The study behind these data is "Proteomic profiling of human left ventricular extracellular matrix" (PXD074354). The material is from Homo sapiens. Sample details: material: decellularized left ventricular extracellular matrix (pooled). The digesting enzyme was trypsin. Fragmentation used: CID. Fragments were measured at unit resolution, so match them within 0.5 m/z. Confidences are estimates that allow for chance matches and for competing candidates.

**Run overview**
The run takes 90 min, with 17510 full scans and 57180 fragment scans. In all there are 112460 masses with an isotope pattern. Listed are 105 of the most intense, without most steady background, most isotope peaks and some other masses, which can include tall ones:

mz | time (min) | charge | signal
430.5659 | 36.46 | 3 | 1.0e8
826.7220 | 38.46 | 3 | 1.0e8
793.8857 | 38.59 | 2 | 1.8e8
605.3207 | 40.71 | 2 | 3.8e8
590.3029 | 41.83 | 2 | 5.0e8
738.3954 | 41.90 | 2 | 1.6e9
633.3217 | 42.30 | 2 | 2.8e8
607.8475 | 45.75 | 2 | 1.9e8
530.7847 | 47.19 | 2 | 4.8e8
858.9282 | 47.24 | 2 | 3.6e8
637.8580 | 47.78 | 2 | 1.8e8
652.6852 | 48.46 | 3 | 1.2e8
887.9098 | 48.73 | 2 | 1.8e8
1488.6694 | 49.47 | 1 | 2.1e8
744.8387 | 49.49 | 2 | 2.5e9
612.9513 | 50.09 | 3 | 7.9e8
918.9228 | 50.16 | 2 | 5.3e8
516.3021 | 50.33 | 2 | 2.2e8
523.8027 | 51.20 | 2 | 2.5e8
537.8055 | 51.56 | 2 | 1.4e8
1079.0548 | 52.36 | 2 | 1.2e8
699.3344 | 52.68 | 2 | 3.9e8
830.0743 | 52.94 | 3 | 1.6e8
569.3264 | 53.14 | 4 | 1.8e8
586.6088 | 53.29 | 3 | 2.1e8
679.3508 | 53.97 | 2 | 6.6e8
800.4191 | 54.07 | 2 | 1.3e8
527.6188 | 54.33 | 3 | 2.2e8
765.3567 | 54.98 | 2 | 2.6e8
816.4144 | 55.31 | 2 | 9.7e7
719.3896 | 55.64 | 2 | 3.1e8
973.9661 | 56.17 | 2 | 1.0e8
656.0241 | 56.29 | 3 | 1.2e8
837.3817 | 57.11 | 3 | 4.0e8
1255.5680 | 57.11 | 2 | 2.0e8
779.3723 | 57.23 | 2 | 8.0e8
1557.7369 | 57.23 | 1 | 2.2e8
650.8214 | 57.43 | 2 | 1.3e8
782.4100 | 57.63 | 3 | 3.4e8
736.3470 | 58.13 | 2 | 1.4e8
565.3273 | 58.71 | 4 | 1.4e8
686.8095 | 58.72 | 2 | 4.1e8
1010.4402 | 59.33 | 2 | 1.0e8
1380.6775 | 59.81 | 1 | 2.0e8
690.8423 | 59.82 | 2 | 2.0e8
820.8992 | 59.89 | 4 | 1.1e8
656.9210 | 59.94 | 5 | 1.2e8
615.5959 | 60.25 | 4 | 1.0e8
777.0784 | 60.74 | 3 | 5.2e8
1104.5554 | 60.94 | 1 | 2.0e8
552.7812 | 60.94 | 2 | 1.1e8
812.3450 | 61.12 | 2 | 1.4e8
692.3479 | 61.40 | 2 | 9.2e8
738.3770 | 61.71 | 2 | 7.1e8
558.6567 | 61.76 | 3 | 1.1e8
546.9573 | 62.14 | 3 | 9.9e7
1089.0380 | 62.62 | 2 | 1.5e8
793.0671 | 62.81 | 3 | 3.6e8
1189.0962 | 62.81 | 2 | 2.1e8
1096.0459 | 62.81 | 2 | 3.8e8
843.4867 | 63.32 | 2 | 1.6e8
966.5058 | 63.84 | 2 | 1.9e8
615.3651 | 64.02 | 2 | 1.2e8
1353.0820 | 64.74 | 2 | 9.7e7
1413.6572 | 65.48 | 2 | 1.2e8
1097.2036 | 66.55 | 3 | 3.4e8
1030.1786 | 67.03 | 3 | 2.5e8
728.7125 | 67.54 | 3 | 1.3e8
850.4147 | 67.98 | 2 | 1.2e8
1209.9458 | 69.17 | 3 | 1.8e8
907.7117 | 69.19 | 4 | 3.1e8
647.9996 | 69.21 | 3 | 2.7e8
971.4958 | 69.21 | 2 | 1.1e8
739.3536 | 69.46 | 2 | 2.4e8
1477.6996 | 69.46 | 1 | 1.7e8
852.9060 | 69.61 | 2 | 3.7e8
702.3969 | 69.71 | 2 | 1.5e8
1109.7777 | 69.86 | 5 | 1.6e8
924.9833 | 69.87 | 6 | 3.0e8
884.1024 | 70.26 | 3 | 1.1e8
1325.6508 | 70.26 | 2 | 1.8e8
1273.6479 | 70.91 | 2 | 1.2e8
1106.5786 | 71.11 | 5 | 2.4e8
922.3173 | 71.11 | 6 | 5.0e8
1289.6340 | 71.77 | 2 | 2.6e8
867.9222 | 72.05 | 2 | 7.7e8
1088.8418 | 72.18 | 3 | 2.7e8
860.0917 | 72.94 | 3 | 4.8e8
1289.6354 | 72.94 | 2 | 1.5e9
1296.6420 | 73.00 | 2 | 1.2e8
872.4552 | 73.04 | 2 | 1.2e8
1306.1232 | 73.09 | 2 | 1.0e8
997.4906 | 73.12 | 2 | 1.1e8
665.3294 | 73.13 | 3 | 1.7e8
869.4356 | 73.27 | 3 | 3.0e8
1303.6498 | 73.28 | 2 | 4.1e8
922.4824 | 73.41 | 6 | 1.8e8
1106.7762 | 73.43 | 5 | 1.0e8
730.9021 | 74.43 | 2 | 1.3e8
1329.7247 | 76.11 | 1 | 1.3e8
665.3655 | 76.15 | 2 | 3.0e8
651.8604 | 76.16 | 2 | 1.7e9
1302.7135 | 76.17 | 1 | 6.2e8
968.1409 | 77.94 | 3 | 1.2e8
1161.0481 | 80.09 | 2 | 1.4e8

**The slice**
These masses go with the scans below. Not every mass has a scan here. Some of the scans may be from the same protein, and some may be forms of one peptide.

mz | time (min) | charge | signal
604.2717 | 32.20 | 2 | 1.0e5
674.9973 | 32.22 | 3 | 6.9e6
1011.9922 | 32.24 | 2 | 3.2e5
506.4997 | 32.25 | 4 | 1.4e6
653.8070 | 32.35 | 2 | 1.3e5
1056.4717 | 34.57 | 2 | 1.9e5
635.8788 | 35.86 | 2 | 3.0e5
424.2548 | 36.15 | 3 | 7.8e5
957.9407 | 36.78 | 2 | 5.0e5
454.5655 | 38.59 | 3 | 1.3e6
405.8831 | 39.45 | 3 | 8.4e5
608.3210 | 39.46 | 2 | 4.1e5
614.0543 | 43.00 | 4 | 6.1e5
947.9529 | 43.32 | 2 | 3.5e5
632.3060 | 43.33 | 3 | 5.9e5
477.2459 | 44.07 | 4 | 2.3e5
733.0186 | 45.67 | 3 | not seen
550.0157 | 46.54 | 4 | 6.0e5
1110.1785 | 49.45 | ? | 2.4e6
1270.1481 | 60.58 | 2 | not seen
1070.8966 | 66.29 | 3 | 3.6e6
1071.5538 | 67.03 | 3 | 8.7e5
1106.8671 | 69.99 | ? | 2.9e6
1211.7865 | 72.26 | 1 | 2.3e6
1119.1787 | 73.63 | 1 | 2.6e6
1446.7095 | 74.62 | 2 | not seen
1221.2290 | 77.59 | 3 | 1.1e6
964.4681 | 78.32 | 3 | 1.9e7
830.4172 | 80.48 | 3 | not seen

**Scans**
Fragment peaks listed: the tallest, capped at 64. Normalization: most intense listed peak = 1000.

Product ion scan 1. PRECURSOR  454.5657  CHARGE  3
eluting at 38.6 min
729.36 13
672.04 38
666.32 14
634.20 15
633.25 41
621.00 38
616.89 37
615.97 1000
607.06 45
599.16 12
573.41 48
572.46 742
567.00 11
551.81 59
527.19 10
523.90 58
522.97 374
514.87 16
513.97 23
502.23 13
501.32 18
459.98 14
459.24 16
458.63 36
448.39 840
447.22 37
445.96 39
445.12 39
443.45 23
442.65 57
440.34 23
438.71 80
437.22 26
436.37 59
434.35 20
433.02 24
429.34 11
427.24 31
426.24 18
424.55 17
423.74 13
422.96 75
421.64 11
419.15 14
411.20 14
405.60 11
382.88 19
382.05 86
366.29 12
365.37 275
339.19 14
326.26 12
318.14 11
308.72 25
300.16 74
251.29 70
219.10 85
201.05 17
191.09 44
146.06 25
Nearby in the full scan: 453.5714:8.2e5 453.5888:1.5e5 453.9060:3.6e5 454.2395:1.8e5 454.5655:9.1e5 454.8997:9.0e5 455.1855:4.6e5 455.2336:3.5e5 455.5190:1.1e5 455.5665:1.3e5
Match: MSVEADIN[Deamidated]GLRR
Match confidence: highly likely, 90%
Source protein: Keratin, type I cytoskeletal 14 (KRT14, P02533) (or a close relative), a common contaminant
Annotated peaks: a2+ (191.09), b2+ (219.10), y6++ (365.37), y10+++ (382.05), y3-NH3+ (427.24), b4+ (447.22), prec-H2O+++ (448.39), y9++ (522.97), y10++ (572.46), y11++ (615.97), b6+ (633.25), b6+ isotope (634.20)

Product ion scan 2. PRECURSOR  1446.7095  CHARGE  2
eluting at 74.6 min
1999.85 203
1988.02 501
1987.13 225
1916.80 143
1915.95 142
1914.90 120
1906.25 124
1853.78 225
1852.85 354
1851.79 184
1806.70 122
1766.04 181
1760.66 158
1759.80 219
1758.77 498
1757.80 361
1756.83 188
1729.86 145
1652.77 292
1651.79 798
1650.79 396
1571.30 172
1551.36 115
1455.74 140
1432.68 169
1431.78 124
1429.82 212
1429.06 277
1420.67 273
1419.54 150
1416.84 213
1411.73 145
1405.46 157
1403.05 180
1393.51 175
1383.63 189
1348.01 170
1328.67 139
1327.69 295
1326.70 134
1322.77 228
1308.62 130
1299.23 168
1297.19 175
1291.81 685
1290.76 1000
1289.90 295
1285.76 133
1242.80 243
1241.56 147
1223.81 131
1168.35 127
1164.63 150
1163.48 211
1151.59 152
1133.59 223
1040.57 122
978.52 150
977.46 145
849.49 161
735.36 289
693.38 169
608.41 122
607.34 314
Match: KASYSGVSLFSNPVQ[Deamidated]YWEIQPSTFR
Match confidence: about even, 55%
Competing matches: KASYSGVSLFSNPVQYWEIQ[Deamidated]PSTFR, less likely, 30%
The doubt is over which residue is modified.
Source protein: Decorin (DCN, P07585)
Annotated peaks (top candidate): y5+ (607.34), y5+ isotope (608.41), b7+ (693.38), y6+ (735.36), y8+ (977.46), b10+ (1040.57), y9+ (1163.48), y9+ isotope (1164.63), b12+ (1241.56), y10-H2O+ (1308.62), y10+ (1326.70), b14-NH3+ (1420.67), y11+ (1455.74), y13+ (1651.79), y13+ isotope (1652.77), b16+ (1729.86), y15+ (1852.85), y15+ isotope (1853.78), y16+ (1999.85)

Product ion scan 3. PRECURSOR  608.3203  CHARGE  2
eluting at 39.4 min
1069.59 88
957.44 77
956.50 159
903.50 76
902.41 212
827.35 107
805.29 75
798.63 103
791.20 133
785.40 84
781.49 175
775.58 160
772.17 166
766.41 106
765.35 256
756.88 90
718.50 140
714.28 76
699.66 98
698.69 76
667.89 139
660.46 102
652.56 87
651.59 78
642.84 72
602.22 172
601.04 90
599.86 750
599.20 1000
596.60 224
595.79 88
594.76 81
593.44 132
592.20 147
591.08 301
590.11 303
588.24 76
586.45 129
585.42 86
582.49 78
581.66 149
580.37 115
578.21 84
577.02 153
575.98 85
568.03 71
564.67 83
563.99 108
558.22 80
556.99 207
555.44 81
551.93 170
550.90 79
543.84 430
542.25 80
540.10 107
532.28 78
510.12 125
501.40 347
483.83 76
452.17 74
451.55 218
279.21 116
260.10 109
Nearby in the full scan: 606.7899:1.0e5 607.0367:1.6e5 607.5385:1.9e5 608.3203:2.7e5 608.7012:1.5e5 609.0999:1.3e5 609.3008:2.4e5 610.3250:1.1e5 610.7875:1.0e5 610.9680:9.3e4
Match: LTVHNFDELK
Match confidence: almost certain, 99%
Source protein: Collagen alpha-6(VI) chain (COL6A6, A6NMZ7)
Annotated peaks: y2+ (260.10), y8++ (501.40), y9++ (551.93), prec-H2O++ (599.20), y5+ (651.59), y6+ (765.35), y6+ isotope (766.41), b7+ (827.35), y7+ (902.41), y7+ isotope (903.50), b8+ (956.50), b8+ isotope (957.44), b9+ (1069.59)

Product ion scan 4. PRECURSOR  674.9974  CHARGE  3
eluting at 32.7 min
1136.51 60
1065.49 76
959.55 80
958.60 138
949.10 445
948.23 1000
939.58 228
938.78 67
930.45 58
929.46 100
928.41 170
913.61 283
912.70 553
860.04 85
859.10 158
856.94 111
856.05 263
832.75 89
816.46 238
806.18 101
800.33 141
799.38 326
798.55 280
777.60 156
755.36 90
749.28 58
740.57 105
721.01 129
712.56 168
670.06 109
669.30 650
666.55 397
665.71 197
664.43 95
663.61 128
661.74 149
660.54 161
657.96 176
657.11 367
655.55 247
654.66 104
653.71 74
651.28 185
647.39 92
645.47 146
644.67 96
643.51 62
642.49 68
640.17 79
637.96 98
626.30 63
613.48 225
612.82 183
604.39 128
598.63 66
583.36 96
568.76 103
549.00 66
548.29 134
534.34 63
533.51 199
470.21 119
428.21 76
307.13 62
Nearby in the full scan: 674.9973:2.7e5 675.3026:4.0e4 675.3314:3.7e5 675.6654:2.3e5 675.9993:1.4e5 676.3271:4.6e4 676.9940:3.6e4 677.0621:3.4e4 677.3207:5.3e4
Match: KALDSTTVAAHESEIYC[Carbamidomethyl]K
Match confidence: almost certain, 99%
Source protein: Cysteine and glycine-rich protein 3 (CSRP3, P50461)
Annotated peaks: y2+ (307.13), b4+ (428.21), y3+ (470.21), y8++ (533.51), b11++ (548.29), y9++ (568.76), y4+ (583.36), b12++ (612.82), b13-H2O++ (647.39), y11++ (653.71), prec-H2O+++ (669.30), b14++ (721.01), b15++ (777.60), y14++ or b8-H2O+ (798.55), y6+ (799.38), y6+ isotope (800.33), b8+ (816.46), y15++ (856.05), b16++ (859.10), y16++ (912.70), y7+ (928.41), y7+ isotope (929.46), y17++ (948.23), b10+ (958.60), b10+ isotope (959.55), y8+ (1065.49), y9+ (1136.51)

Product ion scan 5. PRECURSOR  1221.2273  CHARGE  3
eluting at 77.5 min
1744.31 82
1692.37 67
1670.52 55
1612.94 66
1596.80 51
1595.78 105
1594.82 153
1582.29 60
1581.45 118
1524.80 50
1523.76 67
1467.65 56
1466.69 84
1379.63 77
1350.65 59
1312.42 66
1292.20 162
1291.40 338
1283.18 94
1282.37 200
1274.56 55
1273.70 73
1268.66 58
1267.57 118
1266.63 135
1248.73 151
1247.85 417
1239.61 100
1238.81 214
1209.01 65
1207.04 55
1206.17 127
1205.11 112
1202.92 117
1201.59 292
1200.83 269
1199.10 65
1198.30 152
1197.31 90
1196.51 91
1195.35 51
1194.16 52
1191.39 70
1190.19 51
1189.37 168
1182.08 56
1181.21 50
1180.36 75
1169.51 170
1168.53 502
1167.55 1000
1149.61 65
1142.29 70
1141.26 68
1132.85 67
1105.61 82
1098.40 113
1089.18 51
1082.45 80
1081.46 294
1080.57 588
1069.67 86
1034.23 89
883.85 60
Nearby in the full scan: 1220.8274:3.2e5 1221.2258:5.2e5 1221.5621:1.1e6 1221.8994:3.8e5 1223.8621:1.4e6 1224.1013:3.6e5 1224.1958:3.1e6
Match: SLWIGYSFLM[Oxidation]HTAAGDEGGGQSLVSPGSC[Carbamidomethyl]LEDFR via the M+1 peak
Match confidence: about even, 50%
Competing matches: SLWIGYSFLM[Oxidation]HTAAGDEGGGQ[Deamidated]SLVSPGSC[Carbamidomethyl]LEDFR, less likely, 35%
A deamidated peptide is hard to tell from a heavier isotope of the unmodified one.
Source protein: Collagen alpha-2(IV) chain (COL4A2, P08572)
Annotated peaks (top candidate): y20++ or b20++ (1034.23), y21++ (1069.67), y9+ (1080.57), y9+ isotope (1081.46), b21-H2O++ (1089.18), b21++ (1098.40), y10-H2O+ (1149.61), y10+ (1167.55), y10+ isotope (1168.53), b23++ (1198.30), b24-H2O++ (1238.81), b24++ (1247.85), y11+ (1266.63), y11+ isotope (1267.57), b25-H2O++ (1282.37), b25++ (1291.40), y12+ (1379.63), y13+ (1466.69), y13+ isotope (1467.65), b13+ (1523.76), b13+ isotope (1524.80), y30++ (1581.45), y14+ or b14+ (1594.82), b31++ (1612.94), b32++ (1670.52)

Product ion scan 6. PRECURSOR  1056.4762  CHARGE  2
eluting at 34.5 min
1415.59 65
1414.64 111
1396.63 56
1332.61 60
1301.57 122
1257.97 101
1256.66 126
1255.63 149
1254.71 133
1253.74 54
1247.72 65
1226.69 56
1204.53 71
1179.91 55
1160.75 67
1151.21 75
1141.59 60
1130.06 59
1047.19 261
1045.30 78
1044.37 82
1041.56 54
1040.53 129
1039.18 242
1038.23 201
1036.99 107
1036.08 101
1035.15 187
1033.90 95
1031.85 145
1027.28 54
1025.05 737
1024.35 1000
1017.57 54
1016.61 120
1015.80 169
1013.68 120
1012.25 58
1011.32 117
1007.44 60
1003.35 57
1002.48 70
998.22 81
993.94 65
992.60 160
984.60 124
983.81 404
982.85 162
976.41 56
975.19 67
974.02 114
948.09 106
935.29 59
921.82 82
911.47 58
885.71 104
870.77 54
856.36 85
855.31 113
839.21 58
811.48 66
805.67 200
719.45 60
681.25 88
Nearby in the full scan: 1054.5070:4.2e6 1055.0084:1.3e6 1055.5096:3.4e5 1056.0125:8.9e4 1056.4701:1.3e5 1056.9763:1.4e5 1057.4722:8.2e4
Match: NQVVQEIC[Carbamidomethyl]TEEAC[Carbamidomethyl]KEM[Oxidation]K
Match confidence: almost certain, 99%
Source protein: Collagen alpha-6(VI) chain (COL6A6, A6NMZ7)
Annotated peaks: b6-NH3+ (681.25), b7+ (811.48), y7+ (911.47), b16++ (983.81), y8+ (1040.53), y8+ isotope (1041.56), y9+ (1141.59), y10+ (1301.57), y11-H2O+ (1396.63), y11+ (1414.64), y11+ isotope (1415.59)

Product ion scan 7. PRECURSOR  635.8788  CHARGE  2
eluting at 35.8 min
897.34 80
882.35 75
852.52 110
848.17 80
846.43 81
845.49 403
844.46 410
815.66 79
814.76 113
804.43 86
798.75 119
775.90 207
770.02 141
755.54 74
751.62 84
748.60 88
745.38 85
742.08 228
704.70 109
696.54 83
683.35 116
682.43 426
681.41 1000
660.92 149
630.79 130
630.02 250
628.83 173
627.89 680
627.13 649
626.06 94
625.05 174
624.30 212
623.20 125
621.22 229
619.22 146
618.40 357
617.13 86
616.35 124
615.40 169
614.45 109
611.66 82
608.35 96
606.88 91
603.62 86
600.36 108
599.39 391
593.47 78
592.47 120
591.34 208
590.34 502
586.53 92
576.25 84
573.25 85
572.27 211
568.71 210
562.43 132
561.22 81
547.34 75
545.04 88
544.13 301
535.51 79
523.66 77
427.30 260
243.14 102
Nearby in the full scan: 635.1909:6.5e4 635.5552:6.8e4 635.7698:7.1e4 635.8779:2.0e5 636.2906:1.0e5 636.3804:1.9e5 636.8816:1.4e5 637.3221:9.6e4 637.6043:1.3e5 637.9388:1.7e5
Match: AINKYPPINLK
Match confidence: almost certain, 99%
Source protein: Collagen alpha-6(VI) chain (COL6A6, A6NMZ7)
Annotated peaks: y2-NH3+ (243.14), b4+ (427.30), y9++ (544.13), b5-H2O+ (572.27), b5+ (590.34), b5+ isotope (591.34), prec-H2O++ (627.13), y6+ (681.41), y6+ isotope (682.43), y7+ (844.46), b8+ (897.34)

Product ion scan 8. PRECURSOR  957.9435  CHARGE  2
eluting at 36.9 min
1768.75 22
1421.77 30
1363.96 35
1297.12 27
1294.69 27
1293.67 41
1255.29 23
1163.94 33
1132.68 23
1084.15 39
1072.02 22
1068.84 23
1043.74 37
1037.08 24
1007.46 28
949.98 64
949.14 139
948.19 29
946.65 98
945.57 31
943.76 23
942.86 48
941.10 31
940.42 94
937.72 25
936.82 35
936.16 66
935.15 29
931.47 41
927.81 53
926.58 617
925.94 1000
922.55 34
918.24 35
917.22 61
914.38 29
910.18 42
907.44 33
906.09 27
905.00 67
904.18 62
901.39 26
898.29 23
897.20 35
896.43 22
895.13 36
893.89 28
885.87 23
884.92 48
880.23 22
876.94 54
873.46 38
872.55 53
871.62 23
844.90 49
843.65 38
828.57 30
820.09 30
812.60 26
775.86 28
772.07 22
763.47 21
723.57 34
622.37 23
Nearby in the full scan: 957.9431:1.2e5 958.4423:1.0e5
Match: ILNEMRDQ[Deamidated]YEKM[Oxidation]AEK
Match confidence: more likely than not, 70%
Competing matches: ILN[Deamidated]EMRDQYEKM[Oxidation]AEK, less likely, 10%
The doubt is over which residue is modified.
Source protein: Keratin, type I cytoskeletal 14 (KRT14, P02533) (or a close relative), a common contaminant, if the peptide is right
Annotated peaks (top candidate): y5+ (622.37), b7+ (872.55), b7+ isotope (873.46), y7-H2O+ (896.43), y7+ (914.38), prec-H2O++ (949.14), b10+ (1293.67), b10+ isotope (1294.69), b11+ (1421.77), b14+ (1768.75)

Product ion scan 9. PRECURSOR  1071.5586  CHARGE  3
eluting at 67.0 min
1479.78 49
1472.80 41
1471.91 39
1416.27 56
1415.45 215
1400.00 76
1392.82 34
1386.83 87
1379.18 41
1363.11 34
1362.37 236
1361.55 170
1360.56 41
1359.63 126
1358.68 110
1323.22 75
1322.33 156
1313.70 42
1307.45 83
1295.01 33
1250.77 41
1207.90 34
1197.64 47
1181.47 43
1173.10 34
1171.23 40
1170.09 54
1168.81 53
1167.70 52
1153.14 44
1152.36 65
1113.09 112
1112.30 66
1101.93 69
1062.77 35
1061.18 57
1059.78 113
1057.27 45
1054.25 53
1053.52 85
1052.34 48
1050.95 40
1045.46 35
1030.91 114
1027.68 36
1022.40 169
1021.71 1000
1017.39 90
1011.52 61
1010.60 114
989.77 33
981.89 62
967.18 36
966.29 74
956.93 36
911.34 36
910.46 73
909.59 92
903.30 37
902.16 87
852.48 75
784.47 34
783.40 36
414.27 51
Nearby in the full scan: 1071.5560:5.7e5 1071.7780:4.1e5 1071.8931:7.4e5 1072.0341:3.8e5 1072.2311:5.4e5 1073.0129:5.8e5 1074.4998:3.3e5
Match: GVNIGGAGSYIYEKPLAEGPQ[Deamidated]VTGPIEVPAAR via the M+1 peak
Match confidence: about even, 40%
Source protein: Cysteine-rich protein 2 (CRIP2, P52943), if the peptide is right
Annotated peaks: y4+ (414.27), y8+ (852.48), y9+ (909.59), y19++ (966.29), y10+ (1010.60), y10+ isotope (1011.52), y20-H2O++ (1021.71), y20++ (1030.91), y21++ (1112.30), y22++ (1168.81), y25++ (1322.33), y14+ (1392.82), b28++ (1400.00)

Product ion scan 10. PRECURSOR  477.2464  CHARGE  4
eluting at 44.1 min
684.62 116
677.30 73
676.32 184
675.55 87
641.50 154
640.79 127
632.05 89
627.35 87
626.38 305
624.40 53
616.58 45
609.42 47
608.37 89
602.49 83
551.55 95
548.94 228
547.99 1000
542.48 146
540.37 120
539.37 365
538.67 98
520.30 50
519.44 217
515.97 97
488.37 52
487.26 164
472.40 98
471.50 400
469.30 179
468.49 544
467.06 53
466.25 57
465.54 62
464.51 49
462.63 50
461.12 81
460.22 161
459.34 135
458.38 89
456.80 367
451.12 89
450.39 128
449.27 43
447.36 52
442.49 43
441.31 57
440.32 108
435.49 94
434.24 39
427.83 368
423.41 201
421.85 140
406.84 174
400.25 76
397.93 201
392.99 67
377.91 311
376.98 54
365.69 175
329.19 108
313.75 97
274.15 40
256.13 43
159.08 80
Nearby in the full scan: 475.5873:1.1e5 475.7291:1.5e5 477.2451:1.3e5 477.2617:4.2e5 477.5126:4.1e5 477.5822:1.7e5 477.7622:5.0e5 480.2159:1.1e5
Match: GETLQPEGQVGVPGDPGLR
Match confidence: about even, 60%
Source protein: Collagen alpha-3(IV) chain (COL4A3, Q01955), if the peptide is right
Annotated peaks: a2+ (159.08), y9++ (434.24), y11++ (547.99), b6-H2O+ (608.37), b6-H2O+ isotope (609.42), b6+ (626.38), b6+ isotope (627.35), y13++ (640.79), b14++ (675.55)

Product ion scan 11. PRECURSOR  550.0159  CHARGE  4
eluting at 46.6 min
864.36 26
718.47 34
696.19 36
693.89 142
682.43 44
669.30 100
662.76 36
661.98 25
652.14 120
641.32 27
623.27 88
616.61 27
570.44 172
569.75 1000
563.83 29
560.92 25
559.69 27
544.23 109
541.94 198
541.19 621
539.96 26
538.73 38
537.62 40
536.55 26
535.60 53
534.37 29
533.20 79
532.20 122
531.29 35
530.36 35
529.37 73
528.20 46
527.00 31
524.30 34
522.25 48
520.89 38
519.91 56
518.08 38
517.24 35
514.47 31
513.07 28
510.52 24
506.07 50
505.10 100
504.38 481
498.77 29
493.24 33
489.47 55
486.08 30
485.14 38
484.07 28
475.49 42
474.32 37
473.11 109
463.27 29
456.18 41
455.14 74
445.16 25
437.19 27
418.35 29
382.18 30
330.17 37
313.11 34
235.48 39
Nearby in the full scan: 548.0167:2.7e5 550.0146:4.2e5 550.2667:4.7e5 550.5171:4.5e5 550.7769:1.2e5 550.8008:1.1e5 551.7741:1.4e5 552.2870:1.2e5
Match: ENSC[Carbamidomethyl]PVGAHIAILSYN[Deamidated]SHAR
Match confidence: highly likely, 85%
Source protein: Collagen alpha-6(VI) chain (COL6A6, A6NMZ7)
Annotated peaks: b4-H2O+ (473.11), y14+++ (504.38), y16+++ (569.75), y11++ or y17+++ (623.27), y18+++ (652.14), b6-H2O+ (669.30)

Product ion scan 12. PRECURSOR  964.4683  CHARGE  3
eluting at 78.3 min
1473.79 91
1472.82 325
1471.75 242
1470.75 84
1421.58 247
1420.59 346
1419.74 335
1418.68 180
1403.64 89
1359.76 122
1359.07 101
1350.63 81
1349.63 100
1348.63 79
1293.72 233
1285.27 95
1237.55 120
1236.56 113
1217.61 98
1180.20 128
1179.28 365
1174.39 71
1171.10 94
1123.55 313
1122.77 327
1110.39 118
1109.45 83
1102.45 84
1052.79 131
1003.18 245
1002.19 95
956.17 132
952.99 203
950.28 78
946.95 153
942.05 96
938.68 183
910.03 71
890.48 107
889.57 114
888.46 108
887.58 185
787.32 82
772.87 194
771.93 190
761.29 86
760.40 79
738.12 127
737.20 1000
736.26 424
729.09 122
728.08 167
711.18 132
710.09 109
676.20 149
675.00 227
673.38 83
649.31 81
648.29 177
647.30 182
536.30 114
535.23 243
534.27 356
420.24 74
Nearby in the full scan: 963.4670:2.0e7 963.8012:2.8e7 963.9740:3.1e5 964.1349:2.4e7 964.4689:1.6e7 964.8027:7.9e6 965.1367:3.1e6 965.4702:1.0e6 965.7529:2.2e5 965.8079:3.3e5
Match: QGSSGGEVTVEMNAAPGTDLTKLLNDMR
Match confidence: highly likely, 90%
Source protein: Keratin, type I cytoskeletal 24 (KRT24, Q2M2I5) (or a close relative), a common contaminant
Annotated peaks: b15++ (710.09), y6+ (761.29), y14++ (772.87), b17++ (787.32), y7+ (889.57), b21++ (1002.19), b23++ (1122.77), b24++ (1179.28), b25++ (1236.56), b26++ (1293.72), b27++ (1359.07), b15+ (1418.68)

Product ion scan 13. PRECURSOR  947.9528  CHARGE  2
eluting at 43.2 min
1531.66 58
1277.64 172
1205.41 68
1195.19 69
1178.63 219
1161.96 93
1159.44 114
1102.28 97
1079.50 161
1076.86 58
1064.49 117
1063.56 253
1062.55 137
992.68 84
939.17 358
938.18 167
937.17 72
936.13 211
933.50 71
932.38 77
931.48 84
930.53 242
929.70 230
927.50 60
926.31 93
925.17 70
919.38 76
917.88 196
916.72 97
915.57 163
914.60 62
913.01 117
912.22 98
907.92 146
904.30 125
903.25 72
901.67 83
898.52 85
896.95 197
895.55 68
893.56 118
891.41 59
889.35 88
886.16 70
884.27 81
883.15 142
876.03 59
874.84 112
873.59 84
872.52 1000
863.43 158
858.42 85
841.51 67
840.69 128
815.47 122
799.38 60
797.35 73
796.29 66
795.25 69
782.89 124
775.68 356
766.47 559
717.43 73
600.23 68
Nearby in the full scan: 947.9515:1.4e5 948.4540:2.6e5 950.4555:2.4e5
Match: NTDTSVVVSWEESKDAK
Match confidence: almost certain, 99%
Source protein: Myomesin-1 (MYOM1, P52179)
Annotated peaks: b6-H2O+ (600.23), b7+ (717.43), y14++ (782.89), b8-NH3+ (799.38), y15++ (840.69), b9+ (903.25), prec-H2O++ (939.17), y8+ (992.68), y9-NH3+ (1062.55), y9+ (1079.50), y10+ (1178.63), y11+ (1277.64)

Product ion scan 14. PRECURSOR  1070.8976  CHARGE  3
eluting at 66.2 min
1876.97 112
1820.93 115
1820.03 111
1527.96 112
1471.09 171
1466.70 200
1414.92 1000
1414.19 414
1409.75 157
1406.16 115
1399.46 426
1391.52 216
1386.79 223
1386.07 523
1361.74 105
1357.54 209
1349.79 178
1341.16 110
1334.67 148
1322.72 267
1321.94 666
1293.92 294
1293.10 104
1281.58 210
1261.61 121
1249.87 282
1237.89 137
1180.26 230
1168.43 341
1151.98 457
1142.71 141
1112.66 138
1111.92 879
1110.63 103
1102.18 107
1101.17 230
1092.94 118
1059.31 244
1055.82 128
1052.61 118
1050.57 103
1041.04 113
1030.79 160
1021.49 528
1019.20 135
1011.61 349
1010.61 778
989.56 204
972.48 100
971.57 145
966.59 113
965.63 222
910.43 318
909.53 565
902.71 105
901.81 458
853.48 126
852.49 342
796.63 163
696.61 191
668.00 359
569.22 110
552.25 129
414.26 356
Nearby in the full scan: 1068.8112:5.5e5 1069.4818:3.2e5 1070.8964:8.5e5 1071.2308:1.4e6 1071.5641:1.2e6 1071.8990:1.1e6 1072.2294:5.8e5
Match: GVNIGGAGSYIYEKPLAEGPQVTGPIEVPAAR
Match confidence: almost certain, 99%
Source protein: Cysteine-rich protein 2 (CRIP2, P52943)
Annotated peaks: y4+ (414.26), b7-NH3+ (552.25), b7+ (569.22), y13++ (668.00), y14++ or b14-H2O++ (696.61), y16++ (796.63), y8+ (852.49), y8+ isotope (853.48), y18++ (901.81), y9+ (909.53), y19++ (965.63), b11-H2O+ (971.57), b11-H2O+ isotope (972.48), b11+ (989.56), y10+ (1010.61), y10+ isotope (1011.61), y30+++ (1019.20), b22++ (1101.17), y21++ (1111.92), b23-H2O++ (1142.71), b23++ (1151.98), y22++ (1168.43), b24++ (1180.26), y12+ (1237.89), y23++ (1249.87), b13+ (1281.58), y24++ (1293.10), y25++ (1321.94), y13+ (1334.67), b27++ (1349.79), y26++ (1357.54), y27++ (1386.07), b28++ (1399.46), b14+ (1409.75), y28++ (1414.19), y29++ (1471.09), y30++ (1527.96), b18+ (1820.03), b18+ isotope (1820.93), b19+ (1876.97)

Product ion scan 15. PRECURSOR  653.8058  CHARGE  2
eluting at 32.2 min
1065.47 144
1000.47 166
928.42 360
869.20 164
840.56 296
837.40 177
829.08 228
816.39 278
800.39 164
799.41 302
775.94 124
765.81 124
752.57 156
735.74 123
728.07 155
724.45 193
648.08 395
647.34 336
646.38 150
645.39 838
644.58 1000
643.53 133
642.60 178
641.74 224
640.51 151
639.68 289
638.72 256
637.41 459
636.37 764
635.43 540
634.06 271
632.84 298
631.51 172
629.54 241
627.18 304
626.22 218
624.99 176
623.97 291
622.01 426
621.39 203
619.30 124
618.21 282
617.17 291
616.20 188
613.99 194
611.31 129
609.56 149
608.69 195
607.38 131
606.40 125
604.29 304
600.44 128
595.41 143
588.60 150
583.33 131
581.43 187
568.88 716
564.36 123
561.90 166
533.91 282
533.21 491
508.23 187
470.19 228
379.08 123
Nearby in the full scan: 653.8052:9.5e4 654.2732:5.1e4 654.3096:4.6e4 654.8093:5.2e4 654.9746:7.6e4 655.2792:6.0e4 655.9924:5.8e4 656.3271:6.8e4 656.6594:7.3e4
Relative to scan 4, this peptide measures about 716.37 Da lighter. The peaks in common include that scan's y3+, y4+, y6+, y7+, y8+, y8++ and y9++.
Match: VAAHESEIYC[Carbamidomethyl]K
Match confidence: almost certain, 99%
Source protein: Cysteine and glycine-rich protein 3 (CSRP3, P50461)
Annotated peaks: b4+ (379.08), y3+ (470.19), b5+ (508.23), y8++ (533.21), y9++ (568.88), y4+ (583.33), y10++ (604.29), prec-H2O++ (644.58), b7+ (724.45), y6+ (799.41), y6+ isotope (800.39), b8+ (837.40), y7+ (928.42), b9+ (1000.47), y8+ (1065.47)

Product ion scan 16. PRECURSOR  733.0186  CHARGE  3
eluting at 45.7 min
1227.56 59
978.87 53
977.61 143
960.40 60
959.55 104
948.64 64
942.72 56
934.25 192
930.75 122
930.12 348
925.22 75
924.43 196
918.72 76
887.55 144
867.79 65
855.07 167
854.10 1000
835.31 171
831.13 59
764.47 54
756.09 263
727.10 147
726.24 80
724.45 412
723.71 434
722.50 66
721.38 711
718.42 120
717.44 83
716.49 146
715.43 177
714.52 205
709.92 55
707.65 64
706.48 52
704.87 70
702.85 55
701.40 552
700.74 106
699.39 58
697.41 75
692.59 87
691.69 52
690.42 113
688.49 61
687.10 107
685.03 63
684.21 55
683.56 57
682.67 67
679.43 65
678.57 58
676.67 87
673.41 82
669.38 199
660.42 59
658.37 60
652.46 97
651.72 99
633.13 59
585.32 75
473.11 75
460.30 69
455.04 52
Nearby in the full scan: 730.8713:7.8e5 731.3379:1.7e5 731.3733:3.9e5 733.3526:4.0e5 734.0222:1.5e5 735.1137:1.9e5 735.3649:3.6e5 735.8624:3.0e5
Match: ENSC[Carbamidomethyl]PVGAHIAILSYN[Deamidated]SHAR
Match confidence: highly likely, 85%
Source protein: Collagen alpha-6(VI) chain (COL6A6, A6NMZ7)
Annotated peaks: b4-H2O+ (473.11), y5+ (585.32), b6+ (687.10), y13-H2O++ (718.42), b7-H2O+ (726.24), y14++ (756.09), y7+ (835.31), y16++ (854.10), a9+ (924.43), y17++ or b9-H2O+ (934.25), y8+ (948.64), y18++ (977.61)

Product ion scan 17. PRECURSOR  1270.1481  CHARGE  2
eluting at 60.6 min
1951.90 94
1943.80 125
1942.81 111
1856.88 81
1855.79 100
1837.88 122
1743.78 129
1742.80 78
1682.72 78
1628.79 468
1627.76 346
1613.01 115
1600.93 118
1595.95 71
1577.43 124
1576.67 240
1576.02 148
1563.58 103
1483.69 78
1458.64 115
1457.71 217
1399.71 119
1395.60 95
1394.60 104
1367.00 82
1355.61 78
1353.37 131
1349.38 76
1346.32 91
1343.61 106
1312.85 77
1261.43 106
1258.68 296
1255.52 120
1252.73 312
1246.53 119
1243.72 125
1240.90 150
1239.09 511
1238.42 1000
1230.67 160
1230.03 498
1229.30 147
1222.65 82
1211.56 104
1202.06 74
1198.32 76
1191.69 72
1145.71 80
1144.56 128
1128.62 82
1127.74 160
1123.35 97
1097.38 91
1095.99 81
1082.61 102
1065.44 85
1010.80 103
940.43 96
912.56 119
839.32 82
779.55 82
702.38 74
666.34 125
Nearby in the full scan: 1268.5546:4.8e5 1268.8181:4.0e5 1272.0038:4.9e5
Match: IGDVVLSIDGINAQGM[Oxidation]THLEAQNK
Match confidence: highly likely, 90%
Source protein: PDZ and LIM domain protein 5 (PDLIM5, Q96HC4)
Annotated peaks: b7-H2O+ (666.34), y6+ (702.38), b8-H2O+ (779.55), y7+ (839.32), b9+ (912.56), y8+ (940.43), b11+ (1082.61), y21++ (1127.74), y10+ (1144.56), y10+ isotope (1145.71), y11-NH3+ (1255.52), prec-H2O++ (1261.43), y12+ (1343.61), y13+ (1457.71), y13+ isotope (1458.64), y15+ (1627.76), b17-H2O+ (1682.72), y16+ (1742.80), b18+ (1837.88), y17+ (1855.79), y17+ isotope (1856.88), y18+ (1942.81), y18+ isotope (1943.80)

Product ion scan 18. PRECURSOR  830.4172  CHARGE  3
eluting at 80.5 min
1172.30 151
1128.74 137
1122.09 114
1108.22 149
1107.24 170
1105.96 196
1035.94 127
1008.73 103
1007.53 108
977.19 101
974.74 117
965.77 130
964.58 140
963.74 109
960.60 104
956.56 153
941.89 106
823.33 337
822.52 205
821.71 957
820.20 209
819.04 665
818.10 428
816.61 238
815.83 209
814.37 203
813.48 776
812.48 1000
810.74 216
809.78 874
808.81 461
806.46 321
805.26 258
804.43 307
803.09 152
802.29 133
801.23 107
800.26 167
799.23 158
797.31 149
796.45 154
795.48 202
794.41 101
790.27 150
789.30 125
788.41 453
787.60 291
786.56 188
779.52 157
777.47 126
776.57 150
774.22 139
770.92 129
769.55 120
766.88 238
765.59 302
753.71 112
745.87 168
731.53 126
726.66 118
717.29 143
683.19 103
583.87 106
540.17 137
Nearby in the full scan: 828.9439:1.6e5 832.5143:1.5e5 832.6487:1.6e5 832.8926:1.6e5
Match: not identified

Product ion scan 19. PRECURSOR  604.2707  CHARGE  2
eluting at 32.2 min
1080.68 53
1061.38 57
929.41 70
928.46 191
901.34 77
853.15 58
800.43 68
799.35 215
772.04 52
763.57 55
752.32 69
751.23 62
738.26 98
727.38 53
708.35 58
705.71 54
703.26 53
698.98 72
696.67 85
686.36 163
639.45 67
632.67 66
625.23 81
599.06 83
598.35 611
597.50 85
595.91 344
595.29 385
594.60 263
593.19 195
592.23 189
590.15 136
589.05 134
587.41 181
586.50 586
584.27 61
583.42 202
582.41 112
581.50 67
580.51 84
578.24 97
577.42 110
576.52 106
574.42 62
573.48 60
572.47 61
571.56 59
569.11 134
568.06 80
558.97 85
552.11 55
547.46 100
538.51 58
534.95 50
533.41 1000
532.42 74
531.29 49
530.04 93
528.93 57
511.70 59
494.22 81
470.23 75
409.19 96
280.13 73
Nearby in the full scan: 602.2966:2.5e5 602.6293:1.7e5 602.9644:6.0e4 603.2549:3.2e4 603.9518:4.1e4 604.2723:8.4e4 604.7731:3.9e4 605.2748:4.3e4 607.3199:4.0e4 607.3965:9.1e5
Against scan 15, this peptide measures about 99.07 Da lighter. Recurring here: that scan's y3+, y4+, y6+, y7+ and y8++. Shifted by that mass: scan 15's b4+ to 280.13 (b3+ here), b5+ to 409.19 (b4+ here), b7+ to 625.23 (b6+ here), b8+ to 738.26 (b7+ here), b9+ to 901.34 (b8+ here).
Match: AAHESEIYC[Carbamidomethyl]K
Match confidence: almost certain, 99%
Source protein: Cysteine and glycine-rich protein 3 (CSRP3, P50461)
Annotated peaks: b3+ (280.13), b4+ (409.19), y3+ (470.23), y8++ (533.41), y4+ (583.42), y4+ isotope (584.27), prec-H2O++ (595.29), b6+ (625.23), b7+ (738.26), y6+ (799.35), y6+ isotope (800.43), b8+ (901.34), y7+ (928.46), y7+ isotope (929.41), b9+ (1061.38)

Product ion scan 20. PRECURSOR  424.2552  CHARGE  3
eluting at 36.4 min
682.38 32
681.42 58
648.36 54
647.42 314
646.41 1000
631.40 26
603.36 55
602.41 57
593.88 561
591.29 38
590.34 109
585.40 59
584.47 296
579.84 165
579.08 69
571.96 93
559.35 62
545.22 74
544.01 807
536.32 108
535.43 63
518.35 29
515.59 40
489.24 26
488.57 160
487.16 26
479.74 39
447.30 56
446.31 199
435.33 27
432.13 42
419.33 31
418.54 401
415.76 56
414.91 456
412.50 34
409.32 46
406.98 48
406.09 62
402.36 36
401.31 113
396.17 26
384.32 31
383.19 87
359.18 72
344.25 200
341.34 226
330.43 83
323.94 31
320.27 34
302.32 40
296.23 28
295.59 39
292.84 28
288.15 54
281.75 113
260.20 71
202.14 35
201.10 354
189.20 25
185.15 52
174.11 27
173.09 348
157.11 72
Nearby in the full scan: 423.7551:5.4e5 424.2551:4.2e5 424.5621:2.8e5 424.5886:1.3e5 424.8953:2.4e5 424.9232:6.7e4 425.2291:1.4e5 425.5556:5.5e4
Same neutral mass as scan 7, at another charge. The peaks in common include that scan's b5+, y6+ and y9++.
Match: AINKYPPINLK
Match confidence: highly likely, 95%
Source protein: Collagen alpha-6(VI) chain (COL6A6, A6NMZ7)
Annotated peaks: a2+ (157.11), b2+ (185.15), y2+ (260.20), y6++ (341.34), b6++ (344.25), prec-H2O+++ (418.54), y9++ (544.01), y5+ (584.47), y5+ isotope (585.40), b5+ (590.34), b5+ isotope (591.29), y6+ (681.42), y6+ isotope (682.38)

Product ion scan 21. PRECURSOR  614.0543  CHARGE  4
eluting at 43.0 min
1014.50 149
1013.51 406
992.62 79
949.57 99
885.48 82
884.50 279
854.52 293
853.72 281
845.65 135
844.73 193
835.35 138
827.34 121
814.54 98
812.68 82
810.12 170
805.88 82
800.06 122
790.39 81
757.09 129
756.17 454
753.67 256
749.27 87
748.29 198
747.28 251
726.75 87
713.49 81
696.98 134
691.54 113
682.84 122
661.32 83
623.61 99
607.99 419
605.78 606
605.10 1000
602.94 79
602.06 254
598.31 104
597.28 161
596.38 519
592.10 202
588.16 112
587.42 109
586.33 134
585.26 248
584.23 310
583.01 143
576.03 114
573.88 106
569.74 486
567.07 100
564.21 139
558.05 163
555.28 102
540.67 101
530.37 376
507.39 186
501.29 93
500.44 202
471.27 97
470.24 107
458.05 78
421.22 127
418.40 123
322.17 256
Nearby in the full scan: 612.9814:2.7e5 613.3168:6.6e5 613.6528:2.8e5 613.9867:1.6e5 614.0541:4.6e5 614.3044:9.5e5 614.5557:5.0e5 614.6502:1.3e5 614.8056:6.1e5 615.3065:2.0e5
Compared with scan 16, the neutral mass is about 256.15 Da heavier. Shared peaks include that scan's y5+, y7+ and y14++.
Match: VREN[Deamidated]SC[Carbamidomethyl]PVGAHIAILSYN[Deamidated]SHAR
Match confidence: highly likely, 85%
Source protein: Collagen alpha-6(VI) chain (COL6A6, A6NMZ7)
Annotated peaks: y4+ (470.24), y16+++ or b16+++ (569.74), y5+ (585.26), b11++ (605.10), b12++ (661.32), b13++ (696.98), b6+ (747.28), y6+ (748.29), y6+ isotope (749.27), y14++ (756.17), y15++ (805.88), b15++ (810.12), b7-NH3+ (827.34), y7+ (835.35), b16++ or y16++ (853.72), b18++ (992.62)

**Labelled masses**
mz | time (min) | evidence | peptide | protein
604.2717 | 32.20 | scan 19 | AAHESEIYC[Carbamidomethyl]K | CSRP3
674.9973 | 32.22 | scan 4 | KALDSTTVAAHESEIYC[Carbamidomethyl]K | CSRP3
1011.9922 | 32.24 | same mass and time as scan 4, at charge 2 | KALDSTTVAAHESEIYC[Carbamidomethyl]K | CSRP3
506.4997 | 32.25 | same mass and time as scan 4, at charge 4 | KALDSTTVAAHESEIYC[Carbamidomethyl]K | CSRP3
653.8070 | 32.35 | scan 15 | VAAHESEIYC[Carbamidomethyl]K | CSRP3
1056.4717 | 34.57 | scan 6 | NQVVQEIC[Carbamidomethyl]TEEAC[Carbamidomethyl]KEM[Oxidation]K | COL6A6
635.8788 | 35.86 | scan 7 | AINKYPPINLK | COL6A6
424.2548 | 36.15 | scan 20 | AINKYPPINLK | COL6A6
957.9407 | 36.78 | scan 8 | ILNEMRDQ[Deamidated]YEKM[Oxidation]AEK (uncertain) | KRT14 (or a close relative), a contaminant, if the peptide is right
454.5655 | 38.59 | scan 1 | MSVEADIN[Deamidated]GLRR | KRT14 (or a close relative), a contaminant
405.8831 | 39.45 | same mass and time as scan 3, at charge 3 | LTVHNFDELK | COL6A6
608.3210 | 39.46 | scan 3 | LTVHNFDELK | COL6A6
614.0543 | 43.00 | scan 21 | VREN[Deamidated]SC[Carbamidomethyl]PVGAHIAILSYN[Deamidated]SHAR | COL6A6
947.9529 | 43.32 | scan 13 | NTDTSVVVSWEESKDAK | MYOM1
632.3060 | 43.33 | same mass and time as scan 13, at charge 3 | NTDTSVVVSWEESKDAK | MYOM1
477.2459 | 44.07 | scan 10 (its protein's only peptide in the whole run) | GETLQPEGQVGVPGDPGLR (uncertain) | COL4A3, if the peptide is right (rests on one peptide)
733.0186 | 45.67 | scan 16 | ENSC[Carbamidomethyl]PVGAHIAILSYN[Deamidated]SHAR | COL6A6
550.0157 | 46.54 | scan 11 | ENSC[Carbamidomethyl]PVGAHIAILSYN[Deamidated]SHAR | COL6A6
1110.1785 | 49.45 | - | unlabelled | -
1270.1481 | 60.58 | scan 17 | IGDVVLSIDGINAQGM[Oxidation]THLEAQNK | PDLIM5
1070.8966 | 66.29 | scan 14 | GVNIGGAGSYIYEKPLAEGPQVTGPIEVPAAR | CRIP2
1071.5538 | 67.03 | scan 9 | GVNIGGAGSYIYEKPLAEGPQ[Deamidated]VTGPIEVPAAR via the M+1 peak (only a guess) | CRIP2, if the peptide is right
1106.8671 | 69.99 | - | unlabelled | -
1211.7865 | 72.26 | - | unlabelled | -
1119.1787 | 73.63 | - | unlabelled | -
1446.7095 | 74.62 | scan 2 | KASYSGVSLFSNPVQ[Deamidated]YWEIQPSTFR (site uncertain) | DCN
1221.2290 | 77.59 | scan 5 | SLWIGYSFLM[Oxidation]HTAAGDEGGGQSLVSPGSC[Carbamidomethyl]LEDFR via the M+1 peak (uncertain) | COL4A2
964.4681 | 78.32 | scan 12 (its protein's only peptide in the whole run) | QGSSGGEVTVEMNAAPGTDLTKLLNDMR | KRT24 (or a close relative), a contaminant (rests on one peptide)
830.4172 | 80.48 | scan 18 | unlabelled | -

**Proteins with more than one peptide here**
- Scans 3, 6, 7, 11, 16, 20 and 21: 5 peptides of Collagen alpha-6(VI) chain (COL6A6, A6NMZ7). These scans cover residues 604-620, 1156-1165, 1789-1810 and 2169-2179 of its 2263 residues.
- Scans 4, 15 and 19: 3 peptides of Cysteine and glycine-rich protein 3 (CSRP3, P50461). These scans cover residues 42-59 of its 194 residues.